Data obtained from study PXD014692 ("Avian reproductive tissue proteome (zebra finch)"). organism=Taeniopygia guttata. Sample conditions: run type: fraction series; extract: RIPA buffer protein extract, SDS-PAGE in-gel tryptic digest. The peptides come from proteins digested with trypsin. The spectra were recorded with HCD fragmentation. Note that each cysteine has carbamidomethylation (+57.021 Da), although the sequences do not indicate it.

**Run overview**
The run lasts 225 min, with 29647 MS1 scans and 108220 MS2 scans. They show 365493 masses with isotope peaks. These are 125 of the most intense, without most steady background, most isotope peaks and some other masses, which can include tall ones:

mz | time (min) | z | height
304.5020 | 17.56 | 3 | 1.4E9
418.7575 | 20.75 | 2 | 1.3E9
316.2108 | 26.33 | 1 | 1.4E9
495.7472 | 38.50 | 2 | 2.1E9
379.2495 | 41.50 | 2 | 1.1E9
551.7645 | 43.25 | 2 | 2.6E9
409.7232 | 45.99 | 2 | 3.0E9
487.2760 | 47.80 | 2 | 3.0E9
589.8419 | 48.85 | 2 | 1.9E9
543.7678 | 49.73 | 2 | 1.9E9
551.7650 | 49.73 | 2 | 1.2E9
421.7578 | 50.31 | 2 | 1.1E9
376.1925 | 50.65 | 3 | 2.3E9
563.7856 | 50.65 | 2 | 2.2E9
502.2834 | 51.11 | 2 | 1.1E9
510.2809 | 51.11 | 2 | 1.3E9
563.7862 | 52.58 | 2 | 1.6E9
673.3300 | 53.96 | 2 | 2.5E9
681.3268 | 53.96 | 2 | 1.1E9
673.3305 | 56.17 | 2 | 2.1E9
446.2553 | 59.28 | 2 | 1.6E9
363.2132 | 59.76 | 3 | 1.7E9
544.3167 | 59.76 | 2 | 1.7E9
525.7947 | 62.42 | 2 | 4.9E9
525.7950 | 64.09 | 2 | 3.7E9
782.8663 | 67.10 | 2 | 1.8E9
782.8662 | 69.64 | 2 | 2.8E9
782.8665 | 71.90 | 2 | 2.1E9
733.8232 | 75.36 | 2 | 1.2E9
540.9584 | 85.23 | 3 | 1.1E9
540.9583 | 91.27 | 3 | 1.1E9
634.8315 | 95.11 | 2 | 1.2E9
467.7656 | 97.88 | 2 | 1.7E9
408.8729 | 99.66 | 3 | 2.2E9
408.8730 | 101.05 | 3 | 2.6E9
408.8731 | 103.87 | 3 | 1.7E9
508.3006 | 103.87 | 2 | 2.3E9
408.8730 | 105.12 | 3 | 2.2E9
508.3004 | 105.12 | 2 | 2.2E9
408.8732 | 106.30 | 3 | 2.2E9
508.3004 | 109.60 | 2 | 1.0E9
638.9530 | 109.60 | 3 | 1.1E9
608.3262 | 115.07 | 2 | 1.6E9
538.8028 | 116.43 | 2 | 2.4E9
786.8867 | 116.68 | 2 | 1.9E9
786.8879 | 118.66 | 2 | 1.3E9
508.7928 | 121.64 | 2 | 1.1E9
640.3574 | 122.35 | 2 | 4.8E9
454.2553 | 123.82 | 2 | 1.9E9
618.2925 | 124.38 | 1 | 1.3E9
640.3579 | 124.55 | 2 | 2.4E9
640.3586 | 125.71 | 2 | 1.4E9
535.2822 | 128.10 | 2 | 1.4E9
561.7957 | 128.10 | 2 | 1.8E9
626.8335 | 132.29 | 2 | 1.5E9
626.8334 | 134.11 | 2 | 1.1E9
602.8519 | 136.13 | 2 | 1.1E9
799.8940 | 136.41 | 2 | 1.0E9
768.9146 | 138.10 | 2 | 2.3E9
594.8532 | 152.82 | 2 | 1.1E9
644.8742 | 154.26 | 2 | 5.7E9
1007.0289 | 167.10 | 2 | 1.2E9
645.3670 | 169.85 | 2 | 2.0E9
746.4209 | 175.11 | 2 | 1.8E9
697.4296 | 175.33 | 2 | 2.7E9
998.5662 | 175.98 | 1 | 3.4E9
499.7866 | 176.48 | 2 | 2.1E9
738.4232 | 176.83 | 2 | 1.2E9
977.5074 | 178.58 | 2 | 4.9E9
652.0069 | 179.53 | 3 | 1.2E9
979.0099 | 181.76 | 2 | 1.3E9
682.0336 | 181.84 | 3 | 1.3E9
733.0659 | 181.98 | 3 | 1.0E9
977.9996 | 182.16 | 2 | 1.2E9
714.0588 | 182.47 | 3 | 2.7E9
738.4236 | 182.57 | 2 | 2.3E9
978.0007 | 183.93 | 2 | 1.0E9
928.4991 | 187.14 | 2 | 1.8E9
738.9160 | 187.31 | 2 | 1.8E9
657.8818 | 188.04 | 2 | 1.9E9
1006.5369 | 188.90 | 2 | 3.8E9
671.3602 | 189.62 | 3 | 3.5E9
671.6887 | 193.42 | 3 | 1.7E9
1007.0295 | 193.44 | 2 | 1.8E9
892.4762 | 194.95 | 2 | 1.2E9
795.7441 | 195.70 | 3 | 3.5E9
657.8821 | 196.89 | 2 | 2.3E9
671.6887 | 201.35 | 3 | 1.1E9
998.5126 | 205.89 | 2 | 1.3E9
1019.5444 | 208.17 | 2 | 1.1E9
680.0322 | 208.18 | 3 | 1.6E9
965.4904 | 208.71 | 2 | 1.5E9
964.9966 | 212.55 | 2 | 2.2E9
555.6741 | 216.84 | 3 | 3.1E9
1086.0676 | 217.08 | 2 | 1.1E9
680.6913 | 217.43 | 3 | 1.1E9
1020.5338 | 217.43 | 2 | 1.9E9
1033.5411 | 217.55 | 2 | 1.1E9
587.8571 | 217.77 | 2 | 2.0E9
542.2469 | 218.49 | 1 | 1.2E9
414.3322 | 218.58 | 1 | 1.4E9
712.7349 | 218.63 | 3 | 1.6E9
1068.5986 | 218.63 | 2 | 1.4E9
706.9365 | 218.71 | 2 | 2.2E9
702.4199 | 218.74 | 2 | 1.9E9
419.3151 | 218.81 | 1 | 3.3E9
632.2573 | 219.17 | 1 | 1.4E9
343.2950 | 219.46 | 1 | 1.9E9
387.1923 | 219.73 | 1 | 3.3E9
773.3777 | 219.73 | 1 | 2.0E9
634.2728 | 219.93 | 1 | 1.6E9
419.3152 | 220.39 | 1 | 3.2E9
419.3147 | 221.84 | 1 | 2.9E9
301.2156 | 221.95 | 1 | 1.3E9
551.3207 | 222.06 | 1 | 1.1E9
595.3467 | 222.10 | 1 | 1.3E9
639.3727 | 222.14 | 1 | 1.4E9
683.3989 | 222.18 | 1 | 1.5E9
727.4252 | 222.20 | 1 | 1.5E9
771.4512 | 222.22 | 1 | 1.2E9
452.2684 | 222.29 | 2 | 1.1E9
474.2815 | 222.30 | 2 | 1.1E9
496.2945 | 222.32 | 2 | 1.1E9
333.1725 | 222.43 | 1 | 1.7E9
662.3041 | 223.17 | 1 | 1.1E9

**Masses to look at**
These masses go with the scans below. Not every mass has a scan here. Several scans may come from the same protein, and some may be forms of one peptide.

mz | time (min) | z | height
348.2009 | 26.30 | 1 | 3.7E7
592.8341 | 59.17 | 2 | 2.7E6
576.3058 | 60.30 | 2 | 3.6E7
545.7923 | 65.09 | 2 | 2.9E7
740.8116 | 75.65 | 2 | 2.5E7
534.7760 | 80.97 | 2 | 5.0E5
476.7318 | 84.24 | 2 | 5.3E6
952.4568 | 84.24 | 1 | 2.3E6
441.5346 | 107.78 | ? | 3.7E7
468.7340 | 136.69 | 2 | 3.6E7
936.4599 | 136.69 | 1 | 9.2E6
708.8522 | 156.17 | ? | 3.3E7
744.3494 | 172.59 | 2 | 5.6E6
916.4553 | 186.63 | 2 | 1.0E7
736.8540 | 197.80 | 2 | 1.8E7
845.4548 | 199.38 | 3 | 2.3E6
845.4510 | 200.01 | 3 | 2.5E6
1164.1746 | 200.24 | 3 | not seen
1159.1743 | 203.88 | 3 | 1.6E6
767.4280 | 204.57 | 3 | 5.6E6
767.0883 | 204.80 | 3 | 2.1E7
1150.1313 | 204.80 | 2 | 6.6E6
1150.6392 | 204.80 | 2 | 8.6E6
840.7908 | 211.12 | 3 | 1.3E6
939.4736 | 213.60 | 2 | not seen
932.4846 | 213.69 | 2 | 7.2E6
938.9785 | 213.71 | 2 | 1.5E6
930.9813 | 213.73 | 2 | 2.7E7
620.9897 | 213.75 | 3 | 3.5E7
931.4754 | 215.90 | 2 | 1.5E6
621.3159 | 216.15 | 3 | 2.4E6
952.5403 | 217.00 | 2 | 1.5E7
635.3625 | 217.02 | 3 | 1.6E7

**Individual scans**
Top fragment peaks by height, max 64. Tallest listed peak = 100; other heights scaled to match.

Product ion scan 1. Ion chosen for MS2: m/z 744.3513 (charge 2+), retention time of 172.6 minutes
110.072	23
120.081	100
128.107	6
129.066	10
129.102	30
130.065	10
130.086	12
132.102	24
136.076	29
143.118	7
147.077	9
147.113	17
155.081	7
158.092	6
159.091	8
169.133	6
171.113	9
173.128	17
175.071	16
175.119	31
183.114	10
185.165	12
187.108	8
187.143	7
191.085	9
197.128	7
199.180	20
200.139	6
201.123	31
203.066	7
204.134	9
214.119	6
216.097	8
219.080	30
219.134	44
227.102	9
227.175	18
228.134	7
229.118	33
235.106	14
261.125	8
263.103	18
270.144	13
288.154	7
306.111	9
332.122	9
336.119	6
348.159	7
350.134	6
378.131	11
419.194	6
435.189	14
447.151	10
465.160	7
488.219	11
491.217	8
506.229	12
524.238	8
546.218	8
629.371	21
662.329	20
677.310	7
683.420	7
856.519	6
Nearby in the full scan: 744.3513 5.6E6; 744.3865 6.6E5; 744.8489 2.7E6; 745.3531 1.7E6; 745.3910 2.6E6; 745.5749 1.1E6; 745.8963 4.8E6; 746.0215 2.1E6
Leading candidate: IDFDSVSSIM(+15.99)ASSL, 85%
From: Eukaryotic translation initiation factor 3 subunit K (EIF3K, A0A674GXE9)
Peak labels: imm F = 120.081 | y1 = 132.102 | a2 = 201.123 | y2 = 219.134 | b2 = 229.118 | y3-H2O = 288.154 | internal M(+15.99)AS = 306.111 | internal FDS-H2O = 332.122 | internal SIM(+15.99) = 348.159 | internal FDS = 350.134 | internal DFD = 378.131 | internal SIM(+15.99)A = 419.194 | internal SSIM(+15.99) = 435.189 | internal DFDS = 465.160 | b4 = 491.217 | y5-H2O = 506.229 | y5 = 524.238 | b6 = 677.310

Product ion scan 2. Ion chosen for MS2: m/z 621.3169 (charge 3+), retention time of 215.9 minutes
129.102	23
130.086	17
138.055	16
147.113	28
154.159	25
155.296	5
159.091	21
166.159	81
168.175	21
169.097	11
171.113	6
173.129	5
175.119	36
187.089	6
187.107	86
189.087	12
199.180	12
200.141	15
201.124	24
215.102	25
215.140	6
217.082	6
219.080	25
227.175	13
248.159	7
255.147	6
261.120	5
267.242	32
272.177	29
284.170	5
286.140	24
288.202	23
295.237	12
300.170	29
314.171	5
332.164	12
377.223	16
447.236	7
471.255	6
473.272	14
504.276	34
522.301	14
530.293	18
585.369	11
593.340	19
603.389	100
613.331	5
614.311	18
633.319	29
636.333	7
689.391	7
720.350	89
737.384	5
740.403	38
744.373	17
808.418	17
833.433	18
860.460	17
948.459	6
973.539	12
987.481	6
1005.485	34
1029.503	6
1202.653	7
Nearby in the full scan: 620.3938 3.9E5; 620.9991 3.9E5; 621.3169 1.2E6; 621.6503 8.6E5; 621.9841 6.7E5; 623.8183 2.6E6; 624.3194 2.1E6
Leading candidate: WLLAEMLGDLSESQ(+0.98)LR, 98%
From: Eukaryotic translation initiation factor 3 subunit K (EIF3K, A0A674GXE9)
Peak labels: imm W = 159.091 | y1 = 175.119 | a2 = 272.177 | internal LGD = 286.140 | y2 = 288.202 | b2 = 300.170 | internal LAE = 314.171 | y4 = 504.276 | b5 = 613.331 | y5 = 633.319 | y6 = 720.350 | b6 = 744.373 | y7 = 833.433 | y8 = 948.459 | y9-H2O = 987.481 | y9 = 1005.485 | b9 = 1029.503

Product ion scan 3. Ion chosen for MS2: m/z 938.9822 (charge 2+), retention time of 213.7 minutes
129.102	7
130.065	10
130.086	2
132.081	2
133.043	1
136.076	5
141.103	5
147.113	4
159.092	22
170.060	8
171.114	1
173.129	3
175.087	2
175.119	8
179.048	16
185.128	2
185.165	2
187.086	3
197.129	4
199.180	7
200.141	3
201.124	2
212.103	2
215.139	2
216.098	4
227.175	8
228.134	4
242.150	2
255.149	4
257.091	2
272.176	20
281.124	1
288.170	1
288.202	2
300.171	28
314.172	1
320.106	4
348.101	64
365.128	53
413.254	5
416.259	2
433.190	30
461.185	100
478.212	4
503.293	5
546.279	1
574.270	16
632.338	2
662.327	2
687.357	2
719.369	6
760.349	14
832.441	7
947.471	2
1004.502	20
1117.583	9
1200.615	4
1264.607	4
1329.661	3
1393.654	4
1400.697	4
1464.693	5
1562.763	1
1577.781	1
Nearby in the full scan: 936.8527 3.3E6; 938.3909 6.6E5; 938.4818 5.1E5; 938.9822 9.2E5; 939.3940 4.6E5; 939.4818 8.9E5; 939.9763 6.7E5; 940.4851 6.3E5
Compared with scan 2, this peptide measures about 15.02 Da heavier. The peaks in common include that scan's b2, y1 and y2.
Leading candidate: WLLAEM(+15.99)LGDLSESQLR, 99%
From: Eukaryotic translation initiation factor 3 subunit K (EIF3K, A0A674GXE9)
Peak labels: imm W = 159.092 | y1 = 175.119 | a2 = 272.176 | y2 = 288.202 | b2 = 300.171 | internal LAE = 314.172 | b3 = 413.254 | y3 = 416.259 | y4 = 503.293 | y5 = 632.338 | y6 = 719.369 | y7 = 832.441 | y8 = 947.471 | y9 = 1004.502 | y10 = 1117.583 | y11-CH4SO = 1200.615 | y11 = 1264.607 | y12-CH4SO = 1329.661 | y12 = 1393.654 | y13-CH4SO = 1400.697 | y13 = 1464.693 | y14 = 1577.781

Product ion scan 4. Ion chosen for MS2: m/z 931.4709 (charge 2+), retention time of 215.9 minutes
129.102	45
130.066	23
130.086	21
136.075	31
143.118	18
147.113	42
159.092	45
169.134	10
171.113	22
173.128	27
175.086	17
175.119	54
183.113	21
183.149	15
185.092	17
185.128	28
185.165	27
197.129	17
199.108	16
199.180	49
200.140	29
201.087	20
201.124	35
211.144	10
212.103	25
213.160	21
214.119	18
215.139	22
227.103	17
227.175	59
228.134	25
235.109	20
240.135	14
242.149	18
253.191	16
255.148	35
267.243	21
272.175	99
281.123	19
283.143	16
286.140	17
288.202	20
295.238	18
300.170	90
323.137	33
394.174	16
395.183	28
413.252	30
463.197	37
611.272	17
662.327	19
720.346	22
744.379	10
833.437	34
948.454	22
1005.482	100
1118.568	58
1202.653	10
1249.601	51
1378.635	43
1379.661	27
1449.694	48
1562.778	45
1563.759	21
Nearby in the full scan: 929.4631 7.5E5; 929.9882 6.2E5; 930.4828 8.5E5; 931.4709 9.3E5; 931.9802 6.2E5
The same neutral mass as scan 2, in a different charge state and at about the same time. Recurring here: scan 2's b2, b6, y1, y2, y6, y7, y8 and y9.
Leading candidate: WLLAEMLGDLSESQ(+0.98)LR, 95%
From: Eukaryotic translation initiation factor 3 subunit K (EIF3K, A0A674GXE9)
Peak labels: internal LG-CO = 143.118 | imm W = 159.092 | internal LG = 171.113 | internal LS-CO = 173.128 | y1 = 175.119 | internal LS-H2O = 183.113 | internal LA = 185.128 | internal LL-CO = 199.180 | internal AE = 201.087 | internal LS = 201.124 | internal LL = 227.175 | a2 = 272.175 | internal LGD = 286.140 | y2 = 288.202 | b2 = 300.170 | b3 = 413.252 | y6 = 720.346 | b6 = 744.379 | y7 = 833.437 | y8 = 948.454 | y9 = 1005.482 | y10 = 1118.568 | y11 = 1249.601 | y12 = 1378.635 | y13 = 1449.694 | y14 = 1562.778

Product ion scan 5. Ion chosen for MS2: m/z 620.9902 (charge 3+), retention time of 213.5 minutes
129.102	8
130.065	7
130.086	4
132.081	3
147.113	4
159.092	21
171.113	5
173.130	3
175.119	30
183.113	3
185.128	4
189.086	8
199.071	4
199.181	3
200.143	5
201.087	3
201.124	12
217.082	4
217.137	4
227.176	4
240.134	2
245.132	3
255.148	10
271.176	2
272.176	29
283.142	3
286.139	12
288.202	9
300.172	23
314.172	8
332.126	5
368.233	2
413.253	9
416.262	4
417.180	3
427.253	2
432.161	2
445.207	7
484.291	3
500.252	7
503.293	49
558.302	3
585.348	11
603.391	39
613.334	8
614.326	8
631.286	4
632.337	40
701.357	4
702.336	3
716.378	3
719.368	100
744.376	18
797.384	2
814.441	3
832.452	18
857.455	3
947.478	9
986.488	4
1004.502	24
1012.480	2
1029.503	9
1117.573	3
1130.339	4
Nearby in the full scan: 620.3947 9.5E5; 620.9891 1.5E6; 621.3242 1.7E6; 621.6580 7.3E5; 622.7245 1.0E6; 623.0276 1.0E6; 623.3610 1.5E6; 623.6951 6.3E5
Against scan 4, this peptide measures about 0.98 Da lighter. Shared peaks include scan 4's b2, b3, b6, y1 and y2. Moved by the same mass: that scan's y6 to 719.368, y7 to 832.452, y8 to 947.478, y9 to 1004.502, y10 to 1117.573.
Leading candidate: WLLAEMLGDLSESQLR, 99%
From: Eukaryotic translation initiation factor 3 subunit K (EIF3K, A0A674GXE9)
Peak labels: imm W = 159.092 | internal LG = 171.113 | internal LS-CO = 173.130 | y1 = 175.119 | internal LS-H2O = 183.113 | internal LA = 185.128 | internal SE-CO = 189.086 | internal SE-H2O = 199.071 | internal LL-CO = 199.181 | internal AE = 201.087 | internal LS = 201.124 | internal SE = 217.082 | internal ML-CO = 217.137 | internal LL = 227.176 | internal ML = 245.132 | y2-NH3 = 271.176 | a2 = 272.176 | internal LGD = 286.139 | y2 = 288.202 | b2 = 300.172 | internal LAE = 314.172 | internal AEM = 332.126 | b3 = 413.253 | y3 = 416.262 | internal MLGD = 417.180 | internal LLAE = 427.253 | b4 = 484.291 | y4 = 503.293 | b5 = 613.334 | y5-H2O = 614.326 | y5 = 632.337 | y6-H2O = 701.357 | y6-NH3 = 702.336 | a6 = 716.378 | y6 = 719.368 | b6 = 744.376 | y7-H2O = 814.441 | y7 = 832.452 | b7 = 857.455 | y8 = 947.478 | y9-H2O = 986.488 | y9 = 1004.502 | b9 = 1029.503 | y10 = 1117.573

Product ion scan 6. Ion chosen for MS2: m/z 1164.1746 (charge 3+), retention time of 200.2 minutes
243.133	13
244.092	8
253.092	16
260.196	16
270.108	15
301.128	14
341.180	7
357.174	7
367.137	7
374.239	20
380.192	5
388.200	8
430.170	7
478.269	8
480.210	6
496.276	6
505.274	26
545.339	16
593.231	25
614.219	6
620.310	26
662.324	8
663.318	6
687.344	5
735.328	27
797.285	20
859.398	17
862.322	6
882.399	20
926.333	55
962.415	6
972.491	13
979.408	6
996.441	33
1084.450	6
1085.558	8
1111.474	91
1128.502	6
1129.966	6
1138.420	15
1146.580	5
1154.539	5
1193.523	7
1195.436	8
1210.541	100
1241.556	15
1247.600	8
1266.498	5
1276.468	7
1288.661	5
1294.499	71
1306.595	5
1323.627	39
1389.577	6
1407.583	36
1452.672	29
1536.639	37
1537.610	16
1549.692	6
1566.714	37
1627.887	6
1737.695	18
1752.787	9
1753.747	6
Leading candidate: DHGGPEGM(+15.99)EPDGVIESNWNEIVDNFDDMNLK at M+1, 98%
From: RNA helicase (EIF4A2, H0ZJM5)
Peak labels: internal IE = 243.133 | internal NE = 244.092 | b2 = 253.092 | y2 = 260.196 | internal PDG = 270.108 | internal NW = 301.128 | internal NEI = 357.174 | b4 = 367.137 | y3 = 374.239 | internal WNE = 430.170 | y4 = 505.274 | b6 = 593.231 | y5 = 620.310 | y11++ = 662.324 | y6 = 735.328 | b8 = 797.285 | y7 = 882.399 | b9 = 926.333 | y8-NH3 = 979.408 | y8 = 996.441 | y9 = 1111.474 | b11 = 1138.420 | y10-NH3 = 1193.523 | b12 = 1195.436 | y10 = 1210.541 | a13 = 1266.498 | b13-H2O = 1276.468 | b13 = 1294.499 | y11-NH3 = 1306.595 | y11 = 1323.627 | b14-H2O = 1389.577 | b14 = 1407.583 | y12 = 1452.672 | b15 = 1536.639 | y13-NH3 = 1549.692 | y13 = 1566.714 | b17 = 1737.695 | y14 = 1752.787

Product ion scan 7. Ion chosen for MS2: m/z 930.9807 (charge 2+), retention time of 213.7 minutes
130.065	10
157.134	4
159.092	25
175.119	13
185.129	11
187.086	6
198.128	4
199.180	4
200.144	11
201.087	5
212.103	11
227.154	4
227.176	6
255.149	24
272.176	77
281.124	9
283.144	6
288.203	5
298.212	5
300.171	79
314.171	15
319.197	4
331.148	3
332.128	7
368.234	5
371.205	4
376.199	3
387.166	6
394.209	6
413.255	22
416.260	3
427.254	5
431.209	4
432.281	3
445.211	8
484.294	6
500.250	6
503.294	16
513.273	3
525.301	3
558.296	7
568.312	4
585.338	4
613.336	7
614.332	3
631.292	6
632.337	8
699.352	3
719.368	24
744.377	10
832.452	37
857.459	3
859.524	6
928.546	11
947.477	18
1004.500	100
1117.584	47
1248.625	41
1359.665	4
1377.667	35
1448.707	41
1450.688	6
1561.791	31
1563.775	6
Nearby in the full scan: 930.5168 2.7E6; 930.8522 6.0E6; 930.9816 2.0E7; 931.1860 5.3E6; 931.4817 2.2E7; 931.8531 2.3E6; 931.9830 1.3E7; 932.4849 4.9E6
The same neutral mass as scan 5, in a different charge state and at about the same time. The peaks in common include that scan's y3, y4, y5, y6, y7, y8, y9 and y10.
Leading candidate: WLLAEMLGDLSESQLR, 99%
From: Eukaryotic translation initiation factor 3 subunit K (EIF3K, A0A674GXE9)
Peak labels: internal LA-CO = 157.134 | imm W = 159.092 | y1 = 175.119 | internal LA = 185.129 | internal LL-CO = 199.180 | internal AE = 201.087 | internal LL = 227.176 | a2 = 272.176 | y2 = 288.203 | internal LLA = 298.212 | b2 = 300.171 | internal LAE = 314.171 | internal AEM = 332.128 | b3 = 413.255 | y3 = 416.260 | internal LLAE = 427.254 | internal LAEM = 445.211 | b4 = 484.294 | y4 = 503.294 | a5 = 585.338 | b5 = 613.336 | y5-H2O = 614.332 | y5 = 632.337 | y6 = 719.368 | b6 = 744.377 | y7 = 832.452 | b7 = 857.459 | y8 = 947.477 | y9 = 1004.500 | y10 = 1117.584 | y11 = 1248.625 | y12-H2O = 1359.665 | y12 = 1377.667 | y13 = 1448.707 | y14 = 1561.791

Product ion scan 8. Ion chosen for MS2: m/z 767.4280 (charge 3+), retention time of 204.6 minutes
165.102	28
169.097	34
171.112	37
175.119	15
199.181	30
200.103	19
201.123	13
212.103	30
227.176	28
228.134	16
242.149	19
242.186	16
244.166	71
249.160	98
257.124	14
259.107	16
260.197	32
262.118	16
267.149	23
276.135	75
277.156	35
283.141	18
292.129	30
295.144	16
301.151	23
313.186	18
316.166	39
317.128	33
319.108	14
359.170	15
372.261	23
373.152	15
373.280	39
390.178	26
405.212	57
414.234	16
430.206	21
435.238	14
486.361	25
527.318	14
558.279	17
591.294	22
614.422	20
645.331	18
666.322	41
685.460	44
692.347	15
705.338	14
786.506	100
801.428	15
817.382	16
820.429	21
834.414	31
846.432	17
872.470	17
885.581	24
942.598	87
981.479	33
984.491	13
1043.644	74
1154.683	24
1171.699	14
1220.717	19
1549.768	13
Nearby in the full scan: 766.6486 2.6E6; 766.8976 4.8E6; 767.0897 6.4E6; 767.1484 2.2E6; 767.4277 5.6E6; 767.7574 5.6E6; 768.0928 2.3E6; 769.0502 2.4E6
Leading candidate: LYQFNPAFFQTGVTAQILLK at M+1, 99%
From: Eukaryotic translation initiation factor 3 subunit K (EIF3K, A0A674GXE9)
Peak labels: internal PA = 169.097 | internal IL-CO = 199.181 | internal AQ = 200.103 | internal VT = 201.123 | internal NP = 212.103 | internal IL = 227.176 | internal QI = 242.149 | y2-H2O = 242.186 | a2 = 249.160 | y2 = 260.197 | internal FN = 262.118 | internal FF-CO = 267.149 | internal QF = 276.135 | b2 = 277.156 | internal NPA = 283.141 | internal YQ = 292.129 | internal FF = 295.144 | internal TAQ = 301.151 | internal AQI = 313.186 | internal PAF = 316.166 | internal FNP = 359.170 | y3 = 373.280 | internal QFN = 390.178 | b3 = 405.212 | internal TAQI = 414.234 | internal FNPA = 430.206 | y4 = 486.361 | internal PAFFQ = 591.294 | y5 = 614.422 | b5 = 666.322 | y6 = 685.460 | y7 = 786.506 | b7-NH3 = 817.382 | b7 = 834.414 | y8 = 885.581 | y9 = 942.598 | b8 = 981.479 | y10 = 1043.644 | y11-NH3 = 1154.683 | y11 = 1171.699

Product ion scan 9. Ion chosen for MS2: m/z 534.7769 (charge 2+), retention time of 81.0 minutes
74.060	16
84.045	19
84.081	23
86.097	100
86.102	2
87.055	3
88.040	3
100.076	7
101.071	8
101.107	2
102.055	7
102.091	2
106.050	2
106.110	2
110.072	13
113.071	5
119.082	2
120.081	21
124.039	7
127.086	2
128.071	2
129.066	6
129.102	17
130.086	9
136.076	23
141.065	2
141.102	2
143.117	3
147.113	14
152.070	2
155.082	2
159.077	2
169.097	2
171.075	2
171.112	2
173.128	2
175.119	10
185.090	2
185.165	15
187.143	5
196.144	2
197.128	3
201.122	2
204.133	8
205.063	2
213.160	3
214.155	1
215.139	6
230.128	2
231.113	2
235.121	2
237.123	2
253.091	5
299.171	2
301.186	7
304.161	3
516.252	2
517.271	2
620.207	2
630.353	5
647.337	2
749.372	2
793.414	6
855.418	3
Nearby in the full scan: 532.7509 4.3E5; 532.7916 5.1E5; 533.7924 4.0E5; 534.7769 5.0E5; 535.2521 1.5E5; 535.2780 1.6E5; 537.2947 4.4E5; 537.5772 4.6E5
Leading candidate: QFYINVER, 75%
From: RNA helicase (EIF4A2, H0ZJM5), if the peptide is right
Peak labels: imm E-H2O = 84.045 | imm L/I = 86.097 | imm N = 87.055 | a1 = 101.071 | imm E = 102.055 | imm F = 120.081 | imm Y = 136.076 | y1 = 175.119 | y2 = 304.161 | y4 = 517.271 | y5 = 630.353 | y6 = 793.414

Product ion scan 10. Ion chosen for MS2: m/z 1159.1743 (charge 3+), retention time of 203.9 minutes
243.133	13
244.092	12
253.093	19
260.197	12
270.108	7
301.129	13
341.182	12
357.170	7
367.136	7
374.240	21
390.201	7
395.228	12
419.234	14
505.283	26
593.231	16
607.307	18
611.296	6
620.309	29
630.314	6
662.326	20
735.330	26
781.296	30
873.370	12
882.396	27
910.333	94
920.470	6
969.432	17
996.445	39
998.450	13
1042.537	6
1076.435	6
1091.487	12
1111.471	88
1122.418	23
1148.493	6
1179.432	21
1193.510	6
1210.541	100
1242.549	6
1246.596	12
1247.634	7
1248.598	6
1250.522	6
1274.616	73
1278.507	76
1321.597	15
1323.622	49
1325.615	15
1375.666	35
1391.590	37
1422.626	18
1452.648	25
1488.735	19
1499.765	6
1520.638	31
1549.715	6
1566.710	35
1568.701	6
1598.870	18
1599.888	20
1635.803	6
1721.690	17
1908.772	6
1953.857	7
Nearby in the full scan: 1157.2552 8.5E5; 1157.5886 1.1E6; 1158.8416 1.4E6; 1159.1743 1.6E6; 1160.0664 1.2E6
Leading candidate: DHGGPEGMEPDGVIESNWNEIVDNFDDMNLK at M+2, 90% or DHGGPEGMEPDGVIESN(+0.98)WNEIVDNFDDMNLK at M+1, 10%
From: RNA helicase (EIF4A2, H0ZJM5)
Peak labels (first sequence): internal IE = 243.133 | internal NE = 244.092 | b2 = 253.093 | y2 = 260.197 | internal PDG = 270.108 | internal NW = 301.129 | b4 = 367.136 | y3 = 374.240 | y4 = 505.283 | b6 = 593.231 | y5 = 620.309 | y11++ = 662.326 | y6 = 735.330 | b8 = 781.296 | y7 = 882.396 | b9 = 910.333 | y8 = 996.445 | y9 = 1111.471 | b11 = 1122.418 | b12 = 1179.432 | y10-NH3 = 1193.510 | y10 = 1210.541 | b13 = 1278.507 | y11 = 1323.622 | b14 = 1391.590 | y12 = 1452.648 | b15 = 1520.638 | y13 = 1566.710 | b17 = 1721.690 | y16 = 1953.857

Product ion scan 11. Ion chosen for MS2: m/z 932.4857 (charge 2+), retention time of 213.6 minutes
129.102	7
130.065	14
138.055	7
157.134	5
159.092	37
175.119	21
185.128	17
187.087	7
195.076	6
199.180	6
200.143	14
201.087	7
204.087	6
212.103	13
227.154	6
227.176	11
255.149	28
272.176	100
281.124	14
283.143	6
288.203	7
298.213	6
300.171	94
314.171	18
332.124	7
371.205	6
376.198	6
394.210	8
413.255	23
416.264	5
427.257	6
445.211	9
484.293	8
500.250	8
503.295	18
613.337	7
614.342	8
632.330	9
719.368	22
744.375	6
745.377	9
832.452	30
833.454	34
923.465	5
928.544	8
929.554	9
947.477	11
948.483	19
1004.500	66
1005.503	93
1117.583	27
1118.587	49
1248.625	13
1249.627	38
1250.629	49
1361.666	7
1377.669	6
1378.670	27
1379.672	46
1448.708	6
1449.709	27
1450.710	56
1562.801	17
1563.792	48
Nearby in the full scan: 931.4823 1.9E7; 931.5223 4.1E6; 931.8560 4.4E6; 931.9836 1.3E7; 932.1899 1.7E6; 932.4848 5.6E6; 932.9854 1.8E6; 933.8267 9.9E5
Leading candidate: WLLAEMLGDLSESQLR at M+3, 99%
From: Eukaryotic translation initiation factor 3 subunit K (EIF3K, A0A674GXE9)
Peak labels: imm W = 159.092 | y1 = 175.119 | a2 = 272.176 | y2 = 288.203 | internal LLA = 298.213 | b2 = 300.171 | internal LAE = 314.171 | b3 = 413.255 | y3 = 416.264 | internal LLAE = 427.257 | internal LAEM = 445.211 | b4 = 484.293 | y4 = 503.295 | b5 = 613.337 | b5 13C = 614.342 | y5 = 632.330 | y6 = 719.368 | b6 = 744.375 | b6 13C = 745.377 | y7 = 832.452 | y7 13C = 833.454 | y8 = 947.477 | y8 13C = 948.483 | y9 = 1004.500 | y9 13C = 1005.503 | y10 = 1117.583 | y10 13C = 1118.587 | y11 = 1248.625 | y11 13C = 1249.627 | y11 13C2 = 1250.629 | y12 = 1377.669 | y12 13C = 1378.670 | y12 13C2 = 1379.672 | y13 = 1448.708 | y13 13C = 1449.709 | y13 13C2 = 1450.710

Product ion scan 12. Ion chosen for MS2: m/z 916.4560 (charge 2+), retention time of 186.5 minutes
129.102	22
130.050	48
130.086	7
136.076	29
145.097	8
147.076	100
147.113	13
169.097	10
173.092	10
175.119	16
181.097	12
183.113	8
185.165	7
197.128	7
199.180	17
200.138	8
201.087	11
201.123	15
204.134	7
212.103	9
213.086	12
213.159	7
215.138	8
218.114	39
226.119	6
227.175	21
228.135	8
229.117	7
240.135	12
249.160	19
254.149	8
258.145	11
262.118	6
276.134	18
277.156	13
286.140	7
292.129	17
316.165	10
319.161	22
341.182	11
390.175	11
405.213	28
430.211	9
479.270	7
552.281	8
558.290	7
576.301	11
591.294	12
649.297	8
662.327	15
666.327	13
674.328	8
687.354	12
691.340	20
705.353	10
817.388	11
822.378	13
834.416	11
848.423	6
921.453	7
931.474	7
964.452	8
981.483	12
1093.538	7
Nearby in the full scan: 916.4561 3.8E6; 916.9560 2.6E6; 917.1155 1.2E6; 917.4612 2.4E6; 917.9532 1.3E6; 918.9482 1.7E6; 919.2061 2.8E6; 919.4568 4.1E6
Leading candidate: LYQFNPAFFQTGVTAQ, 99%
From: Eukaryotic translation initiation factor 3 subunit K (EIF3K, A0A674GXE9)
Peak labels: y1-NH3 = 130.050 | imm Y = 136.076 | internal TA-CO = 145.097 | y1 = 147.076 | internal PA = 169.097 | internal TA = 173.092 | internal VT-H2O = 183.113 | y2-NH3 = 201.087 | internal VT = 201.123 | internal NP = 212.103 | y2 = 218.114 | internal TGV-H2O = 240.135 | a2 = 249.160 | internal TGV = 258.145 | internal FN = 262.118 | internal QF = 276.134 | b2 = 277.156 | internal YQ = 292.129 | internal PAF = 316.165 | y3 = 319.161 | internal QFN = 390.175 | b3 = 405.213 | internal FNPA = 430.211 | b4 = 552.281 | y6-H2O = 558.290 | y6 = 576.301 | internal PAFFQ = 591.294 | b5-NH3 = 649.297 | b5 = 666.327 | b7-NH3 = 817.388 | b7 = 834.416 | b8-NH3 = 964.452 | b8 = 981.483

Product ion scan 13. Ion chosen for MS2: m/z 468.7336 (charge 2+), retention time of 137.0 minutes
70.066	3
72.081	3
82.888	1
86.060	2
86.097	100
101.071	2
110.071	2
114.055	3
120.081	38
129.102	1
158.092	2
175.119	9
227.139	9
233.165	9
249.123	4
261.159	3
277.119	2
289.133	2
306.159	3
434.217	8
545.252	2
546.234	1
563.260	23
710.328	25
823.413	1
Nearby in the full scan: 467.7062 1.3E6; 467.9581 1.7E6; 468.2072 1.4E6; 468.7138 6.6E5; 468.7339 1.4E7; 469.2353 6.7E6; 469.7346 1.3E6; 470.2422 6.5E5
Leading candidate: (+42.01)-ALFEQMR, 99%
From: Eukaryotic translation initiation factor 3 subunit K (EIF3K, A0A674GXE9)
Peak labels: a1 = 86.060 | imm L/I = 86.097 | imm Q = 101.071 | b1 = 114.055 | imm F = 120.081 | y1-NH3 = 158.092 | y1 = 175.119 | b2 = 227.139 | internal LF-CO = 233.165 | internal FE-CO = 249.123 | internal LF = 261.159 | internal FE = 277.119 | y2-NH3 = 289.133 | y2 = 306.159 | y3 = 434.217 | y4-H2O = 545.252 | y4-NH3 = 546.234 | y4 = 563.260 | y5 = 710.328 | y6 = 823.413

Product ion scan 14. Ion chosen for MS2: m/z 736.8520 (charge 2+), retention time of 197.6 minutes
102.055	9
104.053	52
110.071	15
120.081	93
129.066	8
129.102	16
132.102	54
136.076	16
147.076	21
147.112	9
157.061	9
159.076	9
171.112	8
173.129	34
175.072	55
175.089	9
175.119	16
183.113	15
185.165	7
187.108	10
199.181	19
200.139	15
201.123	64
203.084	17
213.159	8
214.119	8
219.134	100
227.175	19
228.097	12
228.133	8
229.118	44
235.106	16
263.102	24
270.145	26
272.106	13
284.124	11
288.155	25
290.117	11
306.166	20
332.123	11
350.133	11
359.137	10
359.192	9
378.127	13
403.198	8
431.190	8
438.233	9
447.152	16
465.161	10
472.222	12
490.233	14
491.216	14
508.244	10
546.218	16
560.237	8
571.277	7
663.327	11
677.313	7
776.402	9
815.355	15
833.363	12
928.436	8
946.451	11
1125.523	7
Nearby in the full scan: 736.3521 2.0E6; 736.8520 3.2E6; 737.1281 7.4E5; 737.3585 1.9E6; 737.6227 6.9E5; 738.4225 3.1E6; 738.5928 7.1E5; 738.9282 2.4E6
Leading candidate: IDFDSVSSIMASSL at M+1, 99%
From: Eukaryotic translation initiation factor 3 subunit K (EIF3K, A0A674GXE9)
Peak labels: imm M = 104.053 | imm F = 120.081 | y1 = 132.102 | internal SS-CO = 147.076 | internal SS-H2O = 157.061 | internal AS = 159.076 | internal SS = 175.072 | internal MA-CO = 175.089 | internal SV = 187.108 | a2 = 201.123 | internal MA = 203.084 | y2 = 219.134 | b2 = 229.118 | internal DF-CO = 235.106 | internal DF = 263.102 | internal MAS-H2O = 272.106 | y3-H2O = 288.155 | internal MAS = 290.117 | y3 = 306.166 | internal FDS-H2O = 332.123 | internal FDS = 350.133 | y4-H2O = 359.192 | internal DFD = 378.127 | internal SIMA = 403.198 | internal DFDS = 465.161 | y5-H2O = 490.233 | b4 = 491.216 | y5 = 508.244 | b5-H2O = 560.237 | b6 = 677.313 | b8-H2O = 833.363 | b9-H2O = 946.451

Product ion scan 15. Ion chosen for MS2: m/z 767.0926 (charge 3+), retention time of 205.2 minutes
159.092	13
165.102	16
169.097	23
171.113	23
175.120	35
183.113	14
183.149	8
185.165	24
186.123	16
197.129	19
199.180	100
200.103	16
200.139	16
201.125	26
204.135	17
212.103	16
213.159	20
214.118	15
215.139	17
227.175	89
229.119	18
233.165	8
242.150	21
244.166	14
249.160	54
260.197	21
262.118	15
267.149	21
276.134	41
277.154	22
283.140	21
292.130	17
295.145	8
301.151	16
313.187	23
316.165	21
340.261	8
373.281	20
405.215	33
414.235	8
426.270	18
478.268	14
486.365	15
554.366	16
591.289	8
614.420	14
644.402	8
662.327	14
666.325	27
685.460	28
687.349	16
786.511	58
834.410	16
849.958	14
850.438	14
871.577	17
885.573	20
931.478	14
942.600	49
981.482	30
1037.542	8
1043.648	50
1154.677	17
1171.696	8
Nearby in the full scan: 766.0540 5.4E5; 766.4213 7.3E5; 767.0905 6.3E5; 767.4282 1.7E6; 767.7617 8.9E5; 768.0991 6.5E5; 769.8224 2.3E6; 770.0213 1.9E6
Relative to scan 12, this peptide measures about 467.36 Da heavier. The peaks in common include scan 12's b2, b3, b5, b7 and b8. Moved by the same mass: scan 12's y1 to 614.420 (y5 here), y2 to 685.460 (y6 here), y3 to 786.511 (y7 here), y6 to 1043.648 (y10 here).
Leading candidate: LYQFNPAFFQTGVTAQILLK, 90%
From: Eukaryotic translation initiation factor 3 subunit K (EIF3K, A0A674GXE9)
Peak labels: a2 = 249.160 | y2 = 260.197 | b2 = 277.154 | internal NPA = 283.140 | internal TAQ = 301.151 | internal AQI = 313.187 | internal PAF = 316.165 | internal ILL = 340.261 | y3 = 373.281 | b3 = 405.215 | internal TAQI = 414.235 | internal AQIL = 426.270 | y4 = 486.365 | internal PAFFQ = 591.289 | y5 = 614.420 | b5 = 666.325 | y6 = 685.460 | y7 = 786.511 | b7 = 834.410 | y8 = 885.573 | y9 = 942.600 | b8 = 981.482 | y10 = 1043.648 | y11-NH3 = 1154.677 | y11 = 1171.696

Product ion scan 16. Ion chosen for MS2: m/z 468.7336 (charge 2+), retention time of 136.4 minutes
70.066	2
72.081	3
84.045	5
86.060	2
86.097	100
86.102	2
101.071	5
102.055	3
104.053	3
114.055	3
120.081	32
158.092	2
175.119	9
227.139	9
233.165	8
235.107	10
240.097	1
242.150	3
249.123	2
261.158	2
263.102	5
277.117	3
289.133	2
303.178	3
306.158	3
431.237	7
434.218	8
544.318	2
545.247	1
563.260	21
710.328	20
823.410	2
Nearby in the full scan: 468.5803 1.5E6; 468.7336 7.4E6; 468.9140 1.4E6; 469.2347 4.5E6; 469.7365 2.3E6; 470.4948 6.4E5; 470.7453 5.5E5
The same precursor as scan 13. Shared peaks include that scan's b1, b2, y1, y2, y3, y4, y5 and y6.
Leading candidate: (+42.01)-ALFEQMR, 99%
From: Eukaryotic translation initiation factor 3 subunit K (EIF3K, A0A674GXE9)
Peak labels: imm E-H2O = 84.045 | a1 = 86.060 | imm L/I = 86.097 | imm Q = 101.071 | imm E = 102.055 | imm M = 104.053 | b1 = 114.055 | imm F = 120.081 | y1-NH3 = 158.092 | y1 = 175.119 | b2 = 227.139 | internal LF-CO = 233.165 | internal FE-CO = 249.123 | internal LF = 261.158 | internal FE = 277.117 | y2-NH3 = 289.133 | y2 = 306.158 | y3 = 434.218 | y4-H2O = 545.247 | y4 = 563.260 | y5 = 710.328 | y6 = 823.410

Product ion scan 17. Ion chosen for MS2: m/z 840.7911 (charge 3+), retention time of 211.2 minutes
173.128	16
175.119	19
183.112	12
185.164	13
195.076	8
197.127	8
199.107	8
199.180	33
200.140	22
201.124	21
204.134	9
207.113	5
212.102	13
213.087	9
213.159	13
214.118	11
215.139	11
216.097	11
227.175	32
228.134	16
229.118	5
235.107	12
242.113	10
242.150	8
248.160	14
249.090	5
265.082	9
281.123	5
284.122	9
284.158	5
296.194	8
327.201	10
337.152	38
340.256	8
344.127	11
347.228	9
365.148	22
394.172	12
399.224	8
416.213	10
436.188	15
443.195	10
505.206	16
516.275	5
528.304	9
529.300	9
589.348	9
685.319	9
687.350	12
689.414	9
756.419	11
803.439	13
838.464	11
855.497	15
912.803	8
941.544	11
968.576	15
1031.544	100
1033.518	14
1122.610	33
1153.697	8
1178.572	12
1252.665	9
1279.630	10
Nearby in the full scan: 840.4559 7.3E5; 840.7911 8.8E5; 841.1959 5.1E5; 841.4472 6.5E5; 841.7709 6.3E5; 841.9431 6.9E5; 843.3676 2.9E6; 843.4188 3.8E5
Leading candidate: LSTNIQVVLLSATM(+15.99)PMDVLEVTK at M+2, 99%
From: RNA helicase (EIF4A2, H0ZJM5)
Peak labels: a2 = 173.128 | b2-H2O = 183.112 | b2 = 201.124 | y2 = 248.160 | b3-H2O = 284.158 | internal QVV = 327.201 | internal PMD = 344.127 | y3 = 347.228 | b4 = 416.213 | internal PMDV = 443.195 | y9++ = 516.275 | b5 = 529.300 | y5 = 589.348 | internal PMDVLE = 685.319 | b7 = 756.419 | y7 = 803.439 | b8-NH3 = 838.464 | b8 = 855.497 | b9 = 968.576 | y9 = 1031.544 | y10 = 1178.572 | y11 = 1279.630

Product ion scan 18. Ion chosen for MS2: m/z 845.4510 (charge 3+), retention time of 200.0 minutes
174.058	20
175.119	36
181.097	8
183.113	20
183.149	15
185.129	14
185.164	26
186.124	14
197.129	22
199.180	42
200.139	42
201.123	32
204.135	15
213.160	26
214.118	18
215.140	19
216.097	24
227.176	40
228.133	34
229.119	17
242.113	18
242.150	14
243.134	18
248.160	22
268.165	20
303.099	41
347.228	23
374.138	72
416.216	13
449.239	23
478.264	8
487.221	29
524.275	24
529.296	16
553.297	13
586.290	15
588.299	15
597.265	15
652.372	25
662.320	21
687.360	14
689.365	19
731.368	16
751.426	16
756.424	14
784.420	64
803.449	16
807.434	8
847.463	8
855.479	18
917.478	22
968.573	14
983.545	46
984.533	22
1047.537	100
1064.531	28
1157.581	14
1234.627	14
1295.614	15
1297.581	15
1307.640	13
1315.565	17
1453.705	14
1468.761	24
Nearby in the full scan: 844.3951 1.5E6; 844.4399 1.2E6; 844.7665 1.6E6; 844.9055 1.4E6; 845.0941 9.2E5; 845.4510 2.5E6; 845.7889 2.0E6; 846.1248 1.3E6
Leading candidate: LSTNIQVVLLSATM(+15.99)PM(+15.99)DVLEVTK, 99%
From: RNA helicase (EIF4A2, H0ZJM5)
Peak labels: b2-H2O = 183.113 | b2 = 201.123 | y2 = 248.160 | y3 = 347.228 | b4 = 416.216 | y9++ = 524.275 | b5 = 529.296 | b7 = 756.424 | y7 = 803.449 | b9 = 968.573 | y9-CH4SO = 983.545 | y9 = 1047.537 | y11 = 1295.614

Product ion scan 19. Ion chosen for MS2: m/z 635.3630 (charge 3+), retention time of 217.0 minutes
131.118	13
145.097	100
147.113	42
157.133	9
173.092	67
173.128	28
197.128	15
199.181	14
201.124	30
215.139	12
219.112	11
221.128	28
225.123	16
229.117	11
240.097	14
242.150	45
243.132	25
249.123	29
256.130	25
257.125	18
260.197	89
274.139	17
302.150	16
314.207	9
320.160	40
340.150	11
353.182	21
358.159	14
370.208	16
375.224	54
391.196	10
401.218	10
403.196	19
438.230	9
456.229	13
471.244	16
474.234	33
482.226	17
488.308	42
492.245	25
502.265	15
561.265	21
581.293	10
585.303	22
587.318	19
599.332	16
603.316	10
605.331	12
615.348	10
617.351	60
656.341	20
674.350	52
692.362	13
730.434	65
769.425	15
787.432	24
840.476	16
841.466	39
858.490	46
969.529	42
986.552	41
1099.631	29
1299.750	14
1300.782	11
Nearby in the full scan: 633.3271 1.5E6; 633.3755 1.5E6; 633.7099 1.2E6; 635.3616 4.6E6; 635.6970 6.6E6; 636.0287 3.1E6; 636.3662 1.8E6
Leading candidate: TATFAISILQQLEIDLK, 99%
From: RNA helicase (EIF4A2, H0ZJM5)
Peak labels: a2 = 145.097 | y1 = 147.113 | b2 = 173.092 | internal IS-CO = 173.128 | internal IS = 201.124 | internal LE-CO = 215.139 | internal FA = 219.112 | internal TF-CO = 221.128 | internal LE-H2O = 225.123 | internal ID = 229.117 | internal LQ = 242.150 | internal LE = 243.132 | internal TF = 249.123 | b3-H2O = 256.130 | internal QQ = 257.125 | y2 = 260.197 | b3 = 274.139 | internal ATF-H2O = 302.150 | internal ISI = 314.207 | internal ATF = 320.160 | internal EID-H2O = 340.150 | internal EID = 358.159 | internal LQQ = 370.208 | y3 = 375.224 | internal ATFA = 391.196 | b4-H2O = 403.196 | internal LEID = 471.244 | b5-H2O = 474.234 | y4 = 488.308 | b5 = 492.245 | b6-H2O = 587.318 | b6 = 605.331 | y5 = 617.351 | b7-H2O = 674.350 | b7 = 692.362 | y6 = 730.434 | b8-H2O = 787.432 | y7-H2O = 840.476 | y7-NH3 = 841.466 | y7 = 858.490 | y8-NH3 = 969.529 | y8 = 986.552 | y9 = 1099.631 | y11 = 1299.750

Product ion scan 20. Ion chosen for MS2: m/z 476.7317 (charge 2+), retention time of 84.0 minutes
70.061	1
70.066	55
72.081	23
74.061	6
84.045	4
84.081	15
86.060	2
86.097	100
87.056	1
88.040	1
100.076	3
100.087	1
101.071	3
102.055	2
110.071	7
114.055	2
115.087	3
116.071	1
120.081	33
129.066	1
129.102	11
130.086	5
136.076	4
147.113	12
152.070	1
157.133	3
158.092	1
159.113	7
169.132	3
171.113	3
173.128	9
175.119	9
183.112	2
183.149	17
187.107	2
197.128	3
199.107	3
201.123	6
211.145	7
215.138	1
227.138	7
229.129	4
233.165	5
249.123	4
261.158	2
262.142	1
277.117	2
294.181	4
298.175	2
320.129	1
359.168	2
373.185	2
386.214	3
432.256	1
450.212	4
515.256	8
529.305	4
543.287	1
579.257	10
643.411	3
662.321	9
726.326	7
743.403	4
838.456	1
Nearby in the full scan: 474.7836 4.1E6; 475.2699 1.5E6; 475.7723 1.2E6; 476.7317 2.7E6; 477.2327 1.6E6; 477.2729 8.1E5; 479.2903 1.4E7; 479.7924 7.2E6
Compared with scan 13, this peptide measures about 16.00 Da heavier. The peaks in common include that scan's b1, b2 and y1. Shifted by that mass: that scan's y3 to 450.212, y4 to 579.257, y5 to 726.326.
Leading candidate: (+42.01)-ALFEQM(+15.99)R, 99%
From: Eukaryotic translation initiation factor 3 subunit K (EIF3K, A0A674GXE9)
Peak labels: imm E-H2O = 84.045 | a1 = 86.060 | imm L/I = 86.097 | imm Q = 101.071 | imm E = 102.055 | b1 = 114.055 | imm F = 120.081 | y1-NH3 = 158.092 | y1 = 175.119 | b2 = 227.138 | y3-CH4SO = 386.214 | y3 = 450.212 | y4-CH4SO = 515.256 | y4 = 579.257 | y5 = 726.326

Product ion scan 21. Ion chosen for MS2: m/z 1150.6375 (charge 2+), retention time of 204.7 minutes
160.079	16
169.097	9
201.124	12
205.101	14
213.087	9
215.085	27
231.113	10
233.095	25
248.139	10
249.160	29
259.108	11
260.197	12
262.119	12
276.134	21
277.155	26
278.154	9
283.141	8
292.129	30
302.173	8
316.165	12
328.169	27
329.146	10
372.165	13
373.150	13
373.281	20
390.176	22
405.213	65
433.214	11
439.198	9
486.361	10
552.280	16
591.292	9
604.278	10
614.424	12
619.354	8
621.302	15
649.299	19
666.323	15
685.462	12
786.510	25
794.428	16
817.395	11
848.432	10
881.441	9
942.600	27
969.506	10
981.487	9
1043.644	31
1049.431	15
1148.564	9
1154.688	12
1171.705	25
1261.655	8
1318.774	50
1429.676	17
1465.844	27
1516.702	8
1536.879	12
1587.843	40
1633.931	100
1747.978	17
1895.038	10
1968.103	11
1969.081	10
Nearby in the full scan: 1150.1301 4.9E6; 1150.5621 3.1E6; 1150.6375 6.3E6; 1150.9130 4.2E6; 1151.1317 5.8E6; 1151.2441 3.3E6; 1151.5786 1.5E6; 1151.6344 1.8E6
Leading candidate: LYQFNPAFFQTGVTAQILLK at M+1, 99%
From: Eukaryotic translation initiation factor 3 subunit K (EIF3K, A0A674GXE9)
Peak labels: internal PA = 169.097 | internal VT = 201.124 | internal QF-CO = 248.139 | a2 = 249.160 | y2 = 260.197 | internal FN = 262.119 | internal QF = 276.134 | b2 = 277.155 | internal NPA = 283.141 | internal YQ = 292.129 | internal PAF = 316.165 | y3 = 373.281 | internal QFN = 390.176 | b3 = 405.213 | internal YQF = 439.198 | y4 = 486.361 | b4 = 552.280 | internal PAFFQ = 591.292 | y5 = 614.424 | b5-NH3 = 649.299 | b5 = 666.323 | y6 = 685.462 | y7 = 786.510 | b7-NH3 = 817.395 | y9 = 942.600 | b8 = 981.487 | y10 = 1043.644 | y11-NH3 = 1154.688 | y11 = 1171.705 | y12 = 1318.774 | y13 = 1465.844 | y14 = 1536.879 | y15 = 1633.931 | y16 = 1747.978 | y17 = 1895.038

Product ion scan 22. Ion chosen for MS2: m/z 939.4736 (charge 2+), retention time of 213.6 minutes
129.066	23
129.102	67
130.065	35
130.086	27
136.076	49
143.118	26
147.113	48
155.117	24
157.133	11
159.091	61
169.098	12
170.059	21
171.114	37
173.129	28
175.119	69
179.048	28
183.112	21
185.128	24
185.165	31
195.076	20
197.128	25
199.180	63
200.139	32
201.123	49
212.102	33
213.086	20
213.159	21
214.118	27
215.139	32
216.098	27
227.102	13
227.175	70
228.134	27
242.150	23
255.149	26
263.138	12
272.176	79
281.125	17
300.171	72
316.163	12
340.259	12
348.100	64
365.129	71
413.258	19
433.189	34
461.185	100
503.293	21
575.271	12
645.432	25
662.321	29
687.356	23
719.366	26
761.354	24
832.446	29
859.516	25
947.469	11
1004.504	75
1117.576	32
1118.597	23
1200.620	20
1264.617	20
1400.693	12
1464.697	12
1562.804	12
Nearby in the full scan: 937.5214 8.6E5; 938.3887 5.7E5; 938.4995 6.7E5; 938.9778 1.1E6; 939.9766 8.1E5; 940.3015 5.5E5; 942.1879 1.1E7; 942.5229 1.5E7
Leading candidate: WLLAEM(+15.99)LGDLSESQLR at M+1, 99%
From: Eukaryotic translation initiation factor 3 subunit K (EIF3K, A0A674GXE9)
Peak labels: imm W = 159.091 | y1 = 175.119 | a2 = 272.176 | b2 = 300.171 | b3 = 413.258 | y4 = 503.293 | y6 = 719.366 | y7 = 832.446 | y8 = 947.469 | y9 = 1004.504 | y10 = 1117.576 | y11-CH4SO = 1200.620 | y11 = 1264.617 | y13-CH4SO = 1400.693 | y13 = 1464.697

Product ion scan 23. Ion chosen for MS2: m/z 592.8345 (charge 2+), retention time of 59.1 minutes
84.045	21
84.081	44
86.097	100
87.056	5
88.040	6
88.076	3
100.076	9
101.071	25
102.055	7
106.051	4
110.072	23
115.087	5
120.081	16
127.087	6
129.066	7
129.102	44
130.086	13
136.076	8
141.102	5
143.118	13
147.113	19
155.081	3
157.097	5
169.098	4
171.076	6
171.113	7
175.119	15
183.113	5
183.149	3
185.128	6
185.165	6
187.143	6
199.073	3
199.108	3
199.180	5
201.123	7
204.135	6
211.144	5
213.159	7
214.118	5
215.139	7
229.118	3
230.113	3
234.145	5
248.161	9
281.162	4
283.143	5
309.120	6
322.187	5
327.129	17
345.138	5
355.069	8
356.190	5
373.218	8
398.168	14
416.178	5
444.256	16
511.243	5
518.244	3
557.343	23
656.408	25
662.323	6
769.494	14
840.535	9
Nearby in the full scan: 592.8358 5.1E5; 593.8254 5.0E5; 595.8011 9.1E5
Leading candidate: ESQALVLAPTR, 99%
From: RNA helicase (EIF4A2, H0ZJM5)
Peak labels: imm E-H2O = 84.045 | imm L/I = 86.097 | imm Q = 101.071 | a1 = 102.055 | y1 = 175.119 | b2-H2O = 199.073 | b3-H2O = 327.129 | b3 = 345.138 | y3-NH3 = 356.190 | y3 = 373.218 | b4-H2O = 398.168 | b4 = 416.178 | y4 = 444.256 | b5-H2O = 511.243 | y5 = 557.343 | y6 = 656.408 | y7 = 769.494 | y8 = 840.535

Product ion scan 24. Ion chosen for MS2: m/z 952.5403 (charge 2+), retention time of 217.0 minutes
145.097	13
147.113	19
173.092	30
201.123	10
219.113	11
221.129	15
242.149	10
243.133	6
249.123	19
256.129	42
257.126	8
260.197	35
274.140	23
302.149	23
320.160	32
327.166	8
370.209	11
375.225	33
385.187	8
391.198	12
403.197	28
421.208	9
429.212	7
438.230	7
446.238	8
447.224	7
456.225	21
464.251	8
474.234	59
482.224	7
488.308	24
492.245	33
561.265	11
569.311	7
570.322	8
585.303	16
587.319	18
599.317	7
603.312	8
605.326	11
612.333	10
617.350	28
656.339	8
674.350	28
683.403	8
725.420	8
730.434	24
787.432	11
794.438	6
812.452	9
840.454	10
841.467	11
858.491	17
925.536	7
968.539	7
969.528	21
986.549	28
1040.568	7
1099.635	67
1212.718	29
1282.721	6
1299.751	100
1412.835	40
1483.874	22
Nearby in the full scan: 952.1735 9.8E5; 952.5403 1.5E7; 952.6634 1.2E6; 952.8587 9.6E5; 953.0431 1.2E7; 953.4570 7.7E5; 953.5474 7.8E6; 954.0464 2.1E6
Same neutral mass as scan 19, at another charge and at about the same time. The peaks in common include scan 19's y3, y4, y5, y6, y7, y8, y9 and y11.
Leading candidate: TATFAISILQQLEIDLK, 99%
From: RNA helicase (EIF4A2, H0ZJM5)
Peak labels: a2 = 145.097 | y1 = 147.113 | b2 = 173.092 | internal IS = 201.123 | internal FA = 219.113 | internal TF-CO = 221.129 | internal LQ = 242.149 | internal LE = 243.133 | internal TF = 249.123 | b3-H2O = 256.129 | internal QQ = 257.126 | y2 = 260.197 | b3 = 274.140 | internal ATF-H2O = 302.149 | internal ATF = 320.160 | internal LQQ = 370.209 | y3 = 375.225 | internal ATFA = 391.198 | b4-H2O = 403.197 | b4 = 421.208 | a5 = 464.251 | b5-H2O = 474.234 | y4 = 488.308 | b5 = 492.245 | b6-H2O = 587.319 | b6 = 605.326 | y5 = 617.350 | b7-H2O = 674.350 | y6 = 730.434 | b8-H2O = 787.432 | y7-NH3 = 841.467 | y7 = 858.491 | y8-H2O = 968.539 | y8-NH3 = 969.528 | y8 = 986.549 | y9 = 1099.635 | y10 = 1212.718 | y11-NH3 = 1282.721 | y11 = 1299.751 | y12 = 1412.835 | y13 = 1483.874

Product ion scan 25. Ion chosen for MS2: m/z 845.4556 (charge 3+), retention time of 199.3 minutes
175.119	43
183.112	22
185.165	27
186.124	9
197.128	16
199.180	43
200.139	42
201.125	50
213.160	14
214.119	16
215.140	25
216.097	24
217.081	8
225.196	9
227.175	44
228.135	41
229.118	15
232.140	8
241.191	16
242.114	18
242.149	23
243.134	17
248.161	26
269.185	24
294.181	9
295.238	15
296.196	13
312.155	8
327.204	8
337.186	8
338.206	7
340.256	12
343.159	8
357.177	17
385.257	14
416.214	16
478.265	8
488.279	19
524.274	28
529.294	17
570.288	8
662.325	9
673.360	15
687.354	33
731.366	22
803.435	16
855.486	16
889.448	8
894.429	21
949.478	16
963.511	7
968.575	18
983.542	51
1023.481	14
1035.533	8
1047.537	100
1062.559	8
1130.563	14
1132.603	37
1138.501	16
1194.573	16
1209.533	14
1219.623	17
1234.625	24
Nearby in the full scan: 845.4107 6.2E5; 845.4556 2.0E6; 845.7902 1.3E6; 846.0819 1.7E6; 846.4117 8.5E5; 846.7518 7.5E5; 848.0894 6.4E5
The same precursor as scan 18. Shared peaks include scan 18's b2, b4, b5, b9, y2, y7, y9 and y9++.
Leading candidate: LSTNIQVVLLSATM(+15.99)PM(+15.99)DVLEVTK, 90%
From: RNA helicase (EIF4A2, H0ZJM5)
Peak labels: b2-H2O = 183.112 | b2 = 201.125 | y2 = 248.161 | internal QVV = 327.204 | b4 = 416.214 | y9++ = 524.274 | b5 = 529.294 | y7 = 803.435 | b8 = 855.486 | b9 = 968.575 | y9-CH4SO = 983.542 | y9 = 1047.537 | y10 = 1194.573

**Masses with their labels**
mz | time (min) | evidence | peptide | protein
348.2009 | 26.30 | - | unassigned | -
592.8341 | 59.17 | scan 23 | ESQALVLAPTR | EIF4A2
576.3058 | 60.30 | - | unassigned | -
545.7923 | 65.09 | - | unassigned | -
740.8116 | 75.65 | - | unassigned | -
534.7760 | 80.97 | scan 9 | QFYINVER (uncertain) | EIF4A2, if the peptide is right
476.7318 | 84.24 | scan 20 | (+42.01)-ALFEQM(+15.99)R | EIF3K
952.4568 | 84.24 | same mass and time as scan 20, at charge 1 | (+42.01)-ALFEQM(+15.99)R | EIF3K
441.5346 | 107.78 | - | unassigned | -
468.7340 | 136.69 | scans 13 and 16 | (+42.01)-ALFEQMR | EIF3K
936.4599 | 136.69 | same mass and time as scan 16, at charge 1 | (+42.01)-ALFEQMR | EIF3K
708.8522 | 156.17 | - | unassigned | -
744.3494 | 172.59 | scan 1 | IDFDSVSSIM(+15.99)ASSL | EIF3K
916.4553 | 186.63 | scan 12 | LYQFNPAFFQTGVTAQ | EIF3K
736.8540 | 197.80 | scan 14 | IDFDSVSSIMASSL at M+1 | EIF3K
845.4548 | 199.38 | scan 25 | LSTNIQVVLLSATM(+15.99)PM(+15.99)DVLEVTK | EIF4A2
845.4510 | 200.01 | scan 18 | LSTNIQVVLLSATM(+15.99)PM(+15.99)DVLEVTK | EIF4A2
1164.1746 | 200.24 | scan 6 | DHGGPEGM(+15.99)EPDGVIESNWNEIVDNFDDMNLK at M+1 | EIF4A2
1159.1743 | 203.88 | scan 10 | DHGGPEGMEPDGVIESNWNEIVDNFDDMNLK at M+2 | EIF4A2
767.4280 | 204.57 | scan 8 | LYQFNPAFFQTGVTAQILLK at M+1 | EIF3K
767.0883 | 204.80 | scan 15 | LYQFNPAFFQTGVTAQILLK | EIF3K
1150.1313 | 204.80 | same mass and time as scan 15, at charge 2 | LYQFNPAFFQTGVTAQILLK | EIF3K
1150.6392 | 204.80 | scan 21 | LYQFNPAFFQTGVTAQILLK at M+1 | EIF3K
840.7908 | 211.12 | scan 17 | LSTNIQVVLLSATM(+15.99)PMDVLEVTK at M+2 | EIF4A2
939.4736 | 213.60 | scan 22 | WLLAEM(+15.99)LGDLSESQLR at M+1 | EIF3K
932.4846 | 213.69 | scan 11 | WLLAEMLGDLSESQLR at M+3 | EIF3K
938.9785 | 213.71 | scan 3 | WLLAEM(+15.99)LGDLSESQLR | EIF3K
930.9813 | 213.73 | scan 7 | WLLAEMLGDLSESQLR | EIF3K
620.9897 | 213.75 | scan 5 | WLLAEMLGDLSESQLR | EIF3K
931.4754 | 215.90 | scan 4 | WLLAEMLGDLSESQ(+0.98)LR | EIF3K
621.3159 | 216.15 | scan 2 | WLLAEMLGDLSESQ(+0.98)LR | EIF3K
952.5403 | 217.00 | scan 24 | TATFAISILQQLEIDLK | EIF4A2
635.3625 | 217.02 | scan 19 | TATFAISILQQLEIDLK | EIF4A2

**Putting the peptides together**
- Scans 1, 2, 3, 4, 5, 7, 8, 11, 12, 13, 14, 15, 16, 20, 21 and 22: 5 peptides of Eukaryotic translation initiation factor 3 subunit K (EIF3K, A0A674GXE9). These scans cover residues 2-8, 53-72, 156-171 and 205-218 of its 218 residues.
- Scans 6, 10, 17, 18, 19, 23, 24 and 25: 4 peptides of RNA helicase (EIF4A2, H0ZJM5). These scans cover residues 11-41, 84-111 and 205-227 of its 408 residues. Scan 9 may belong here too.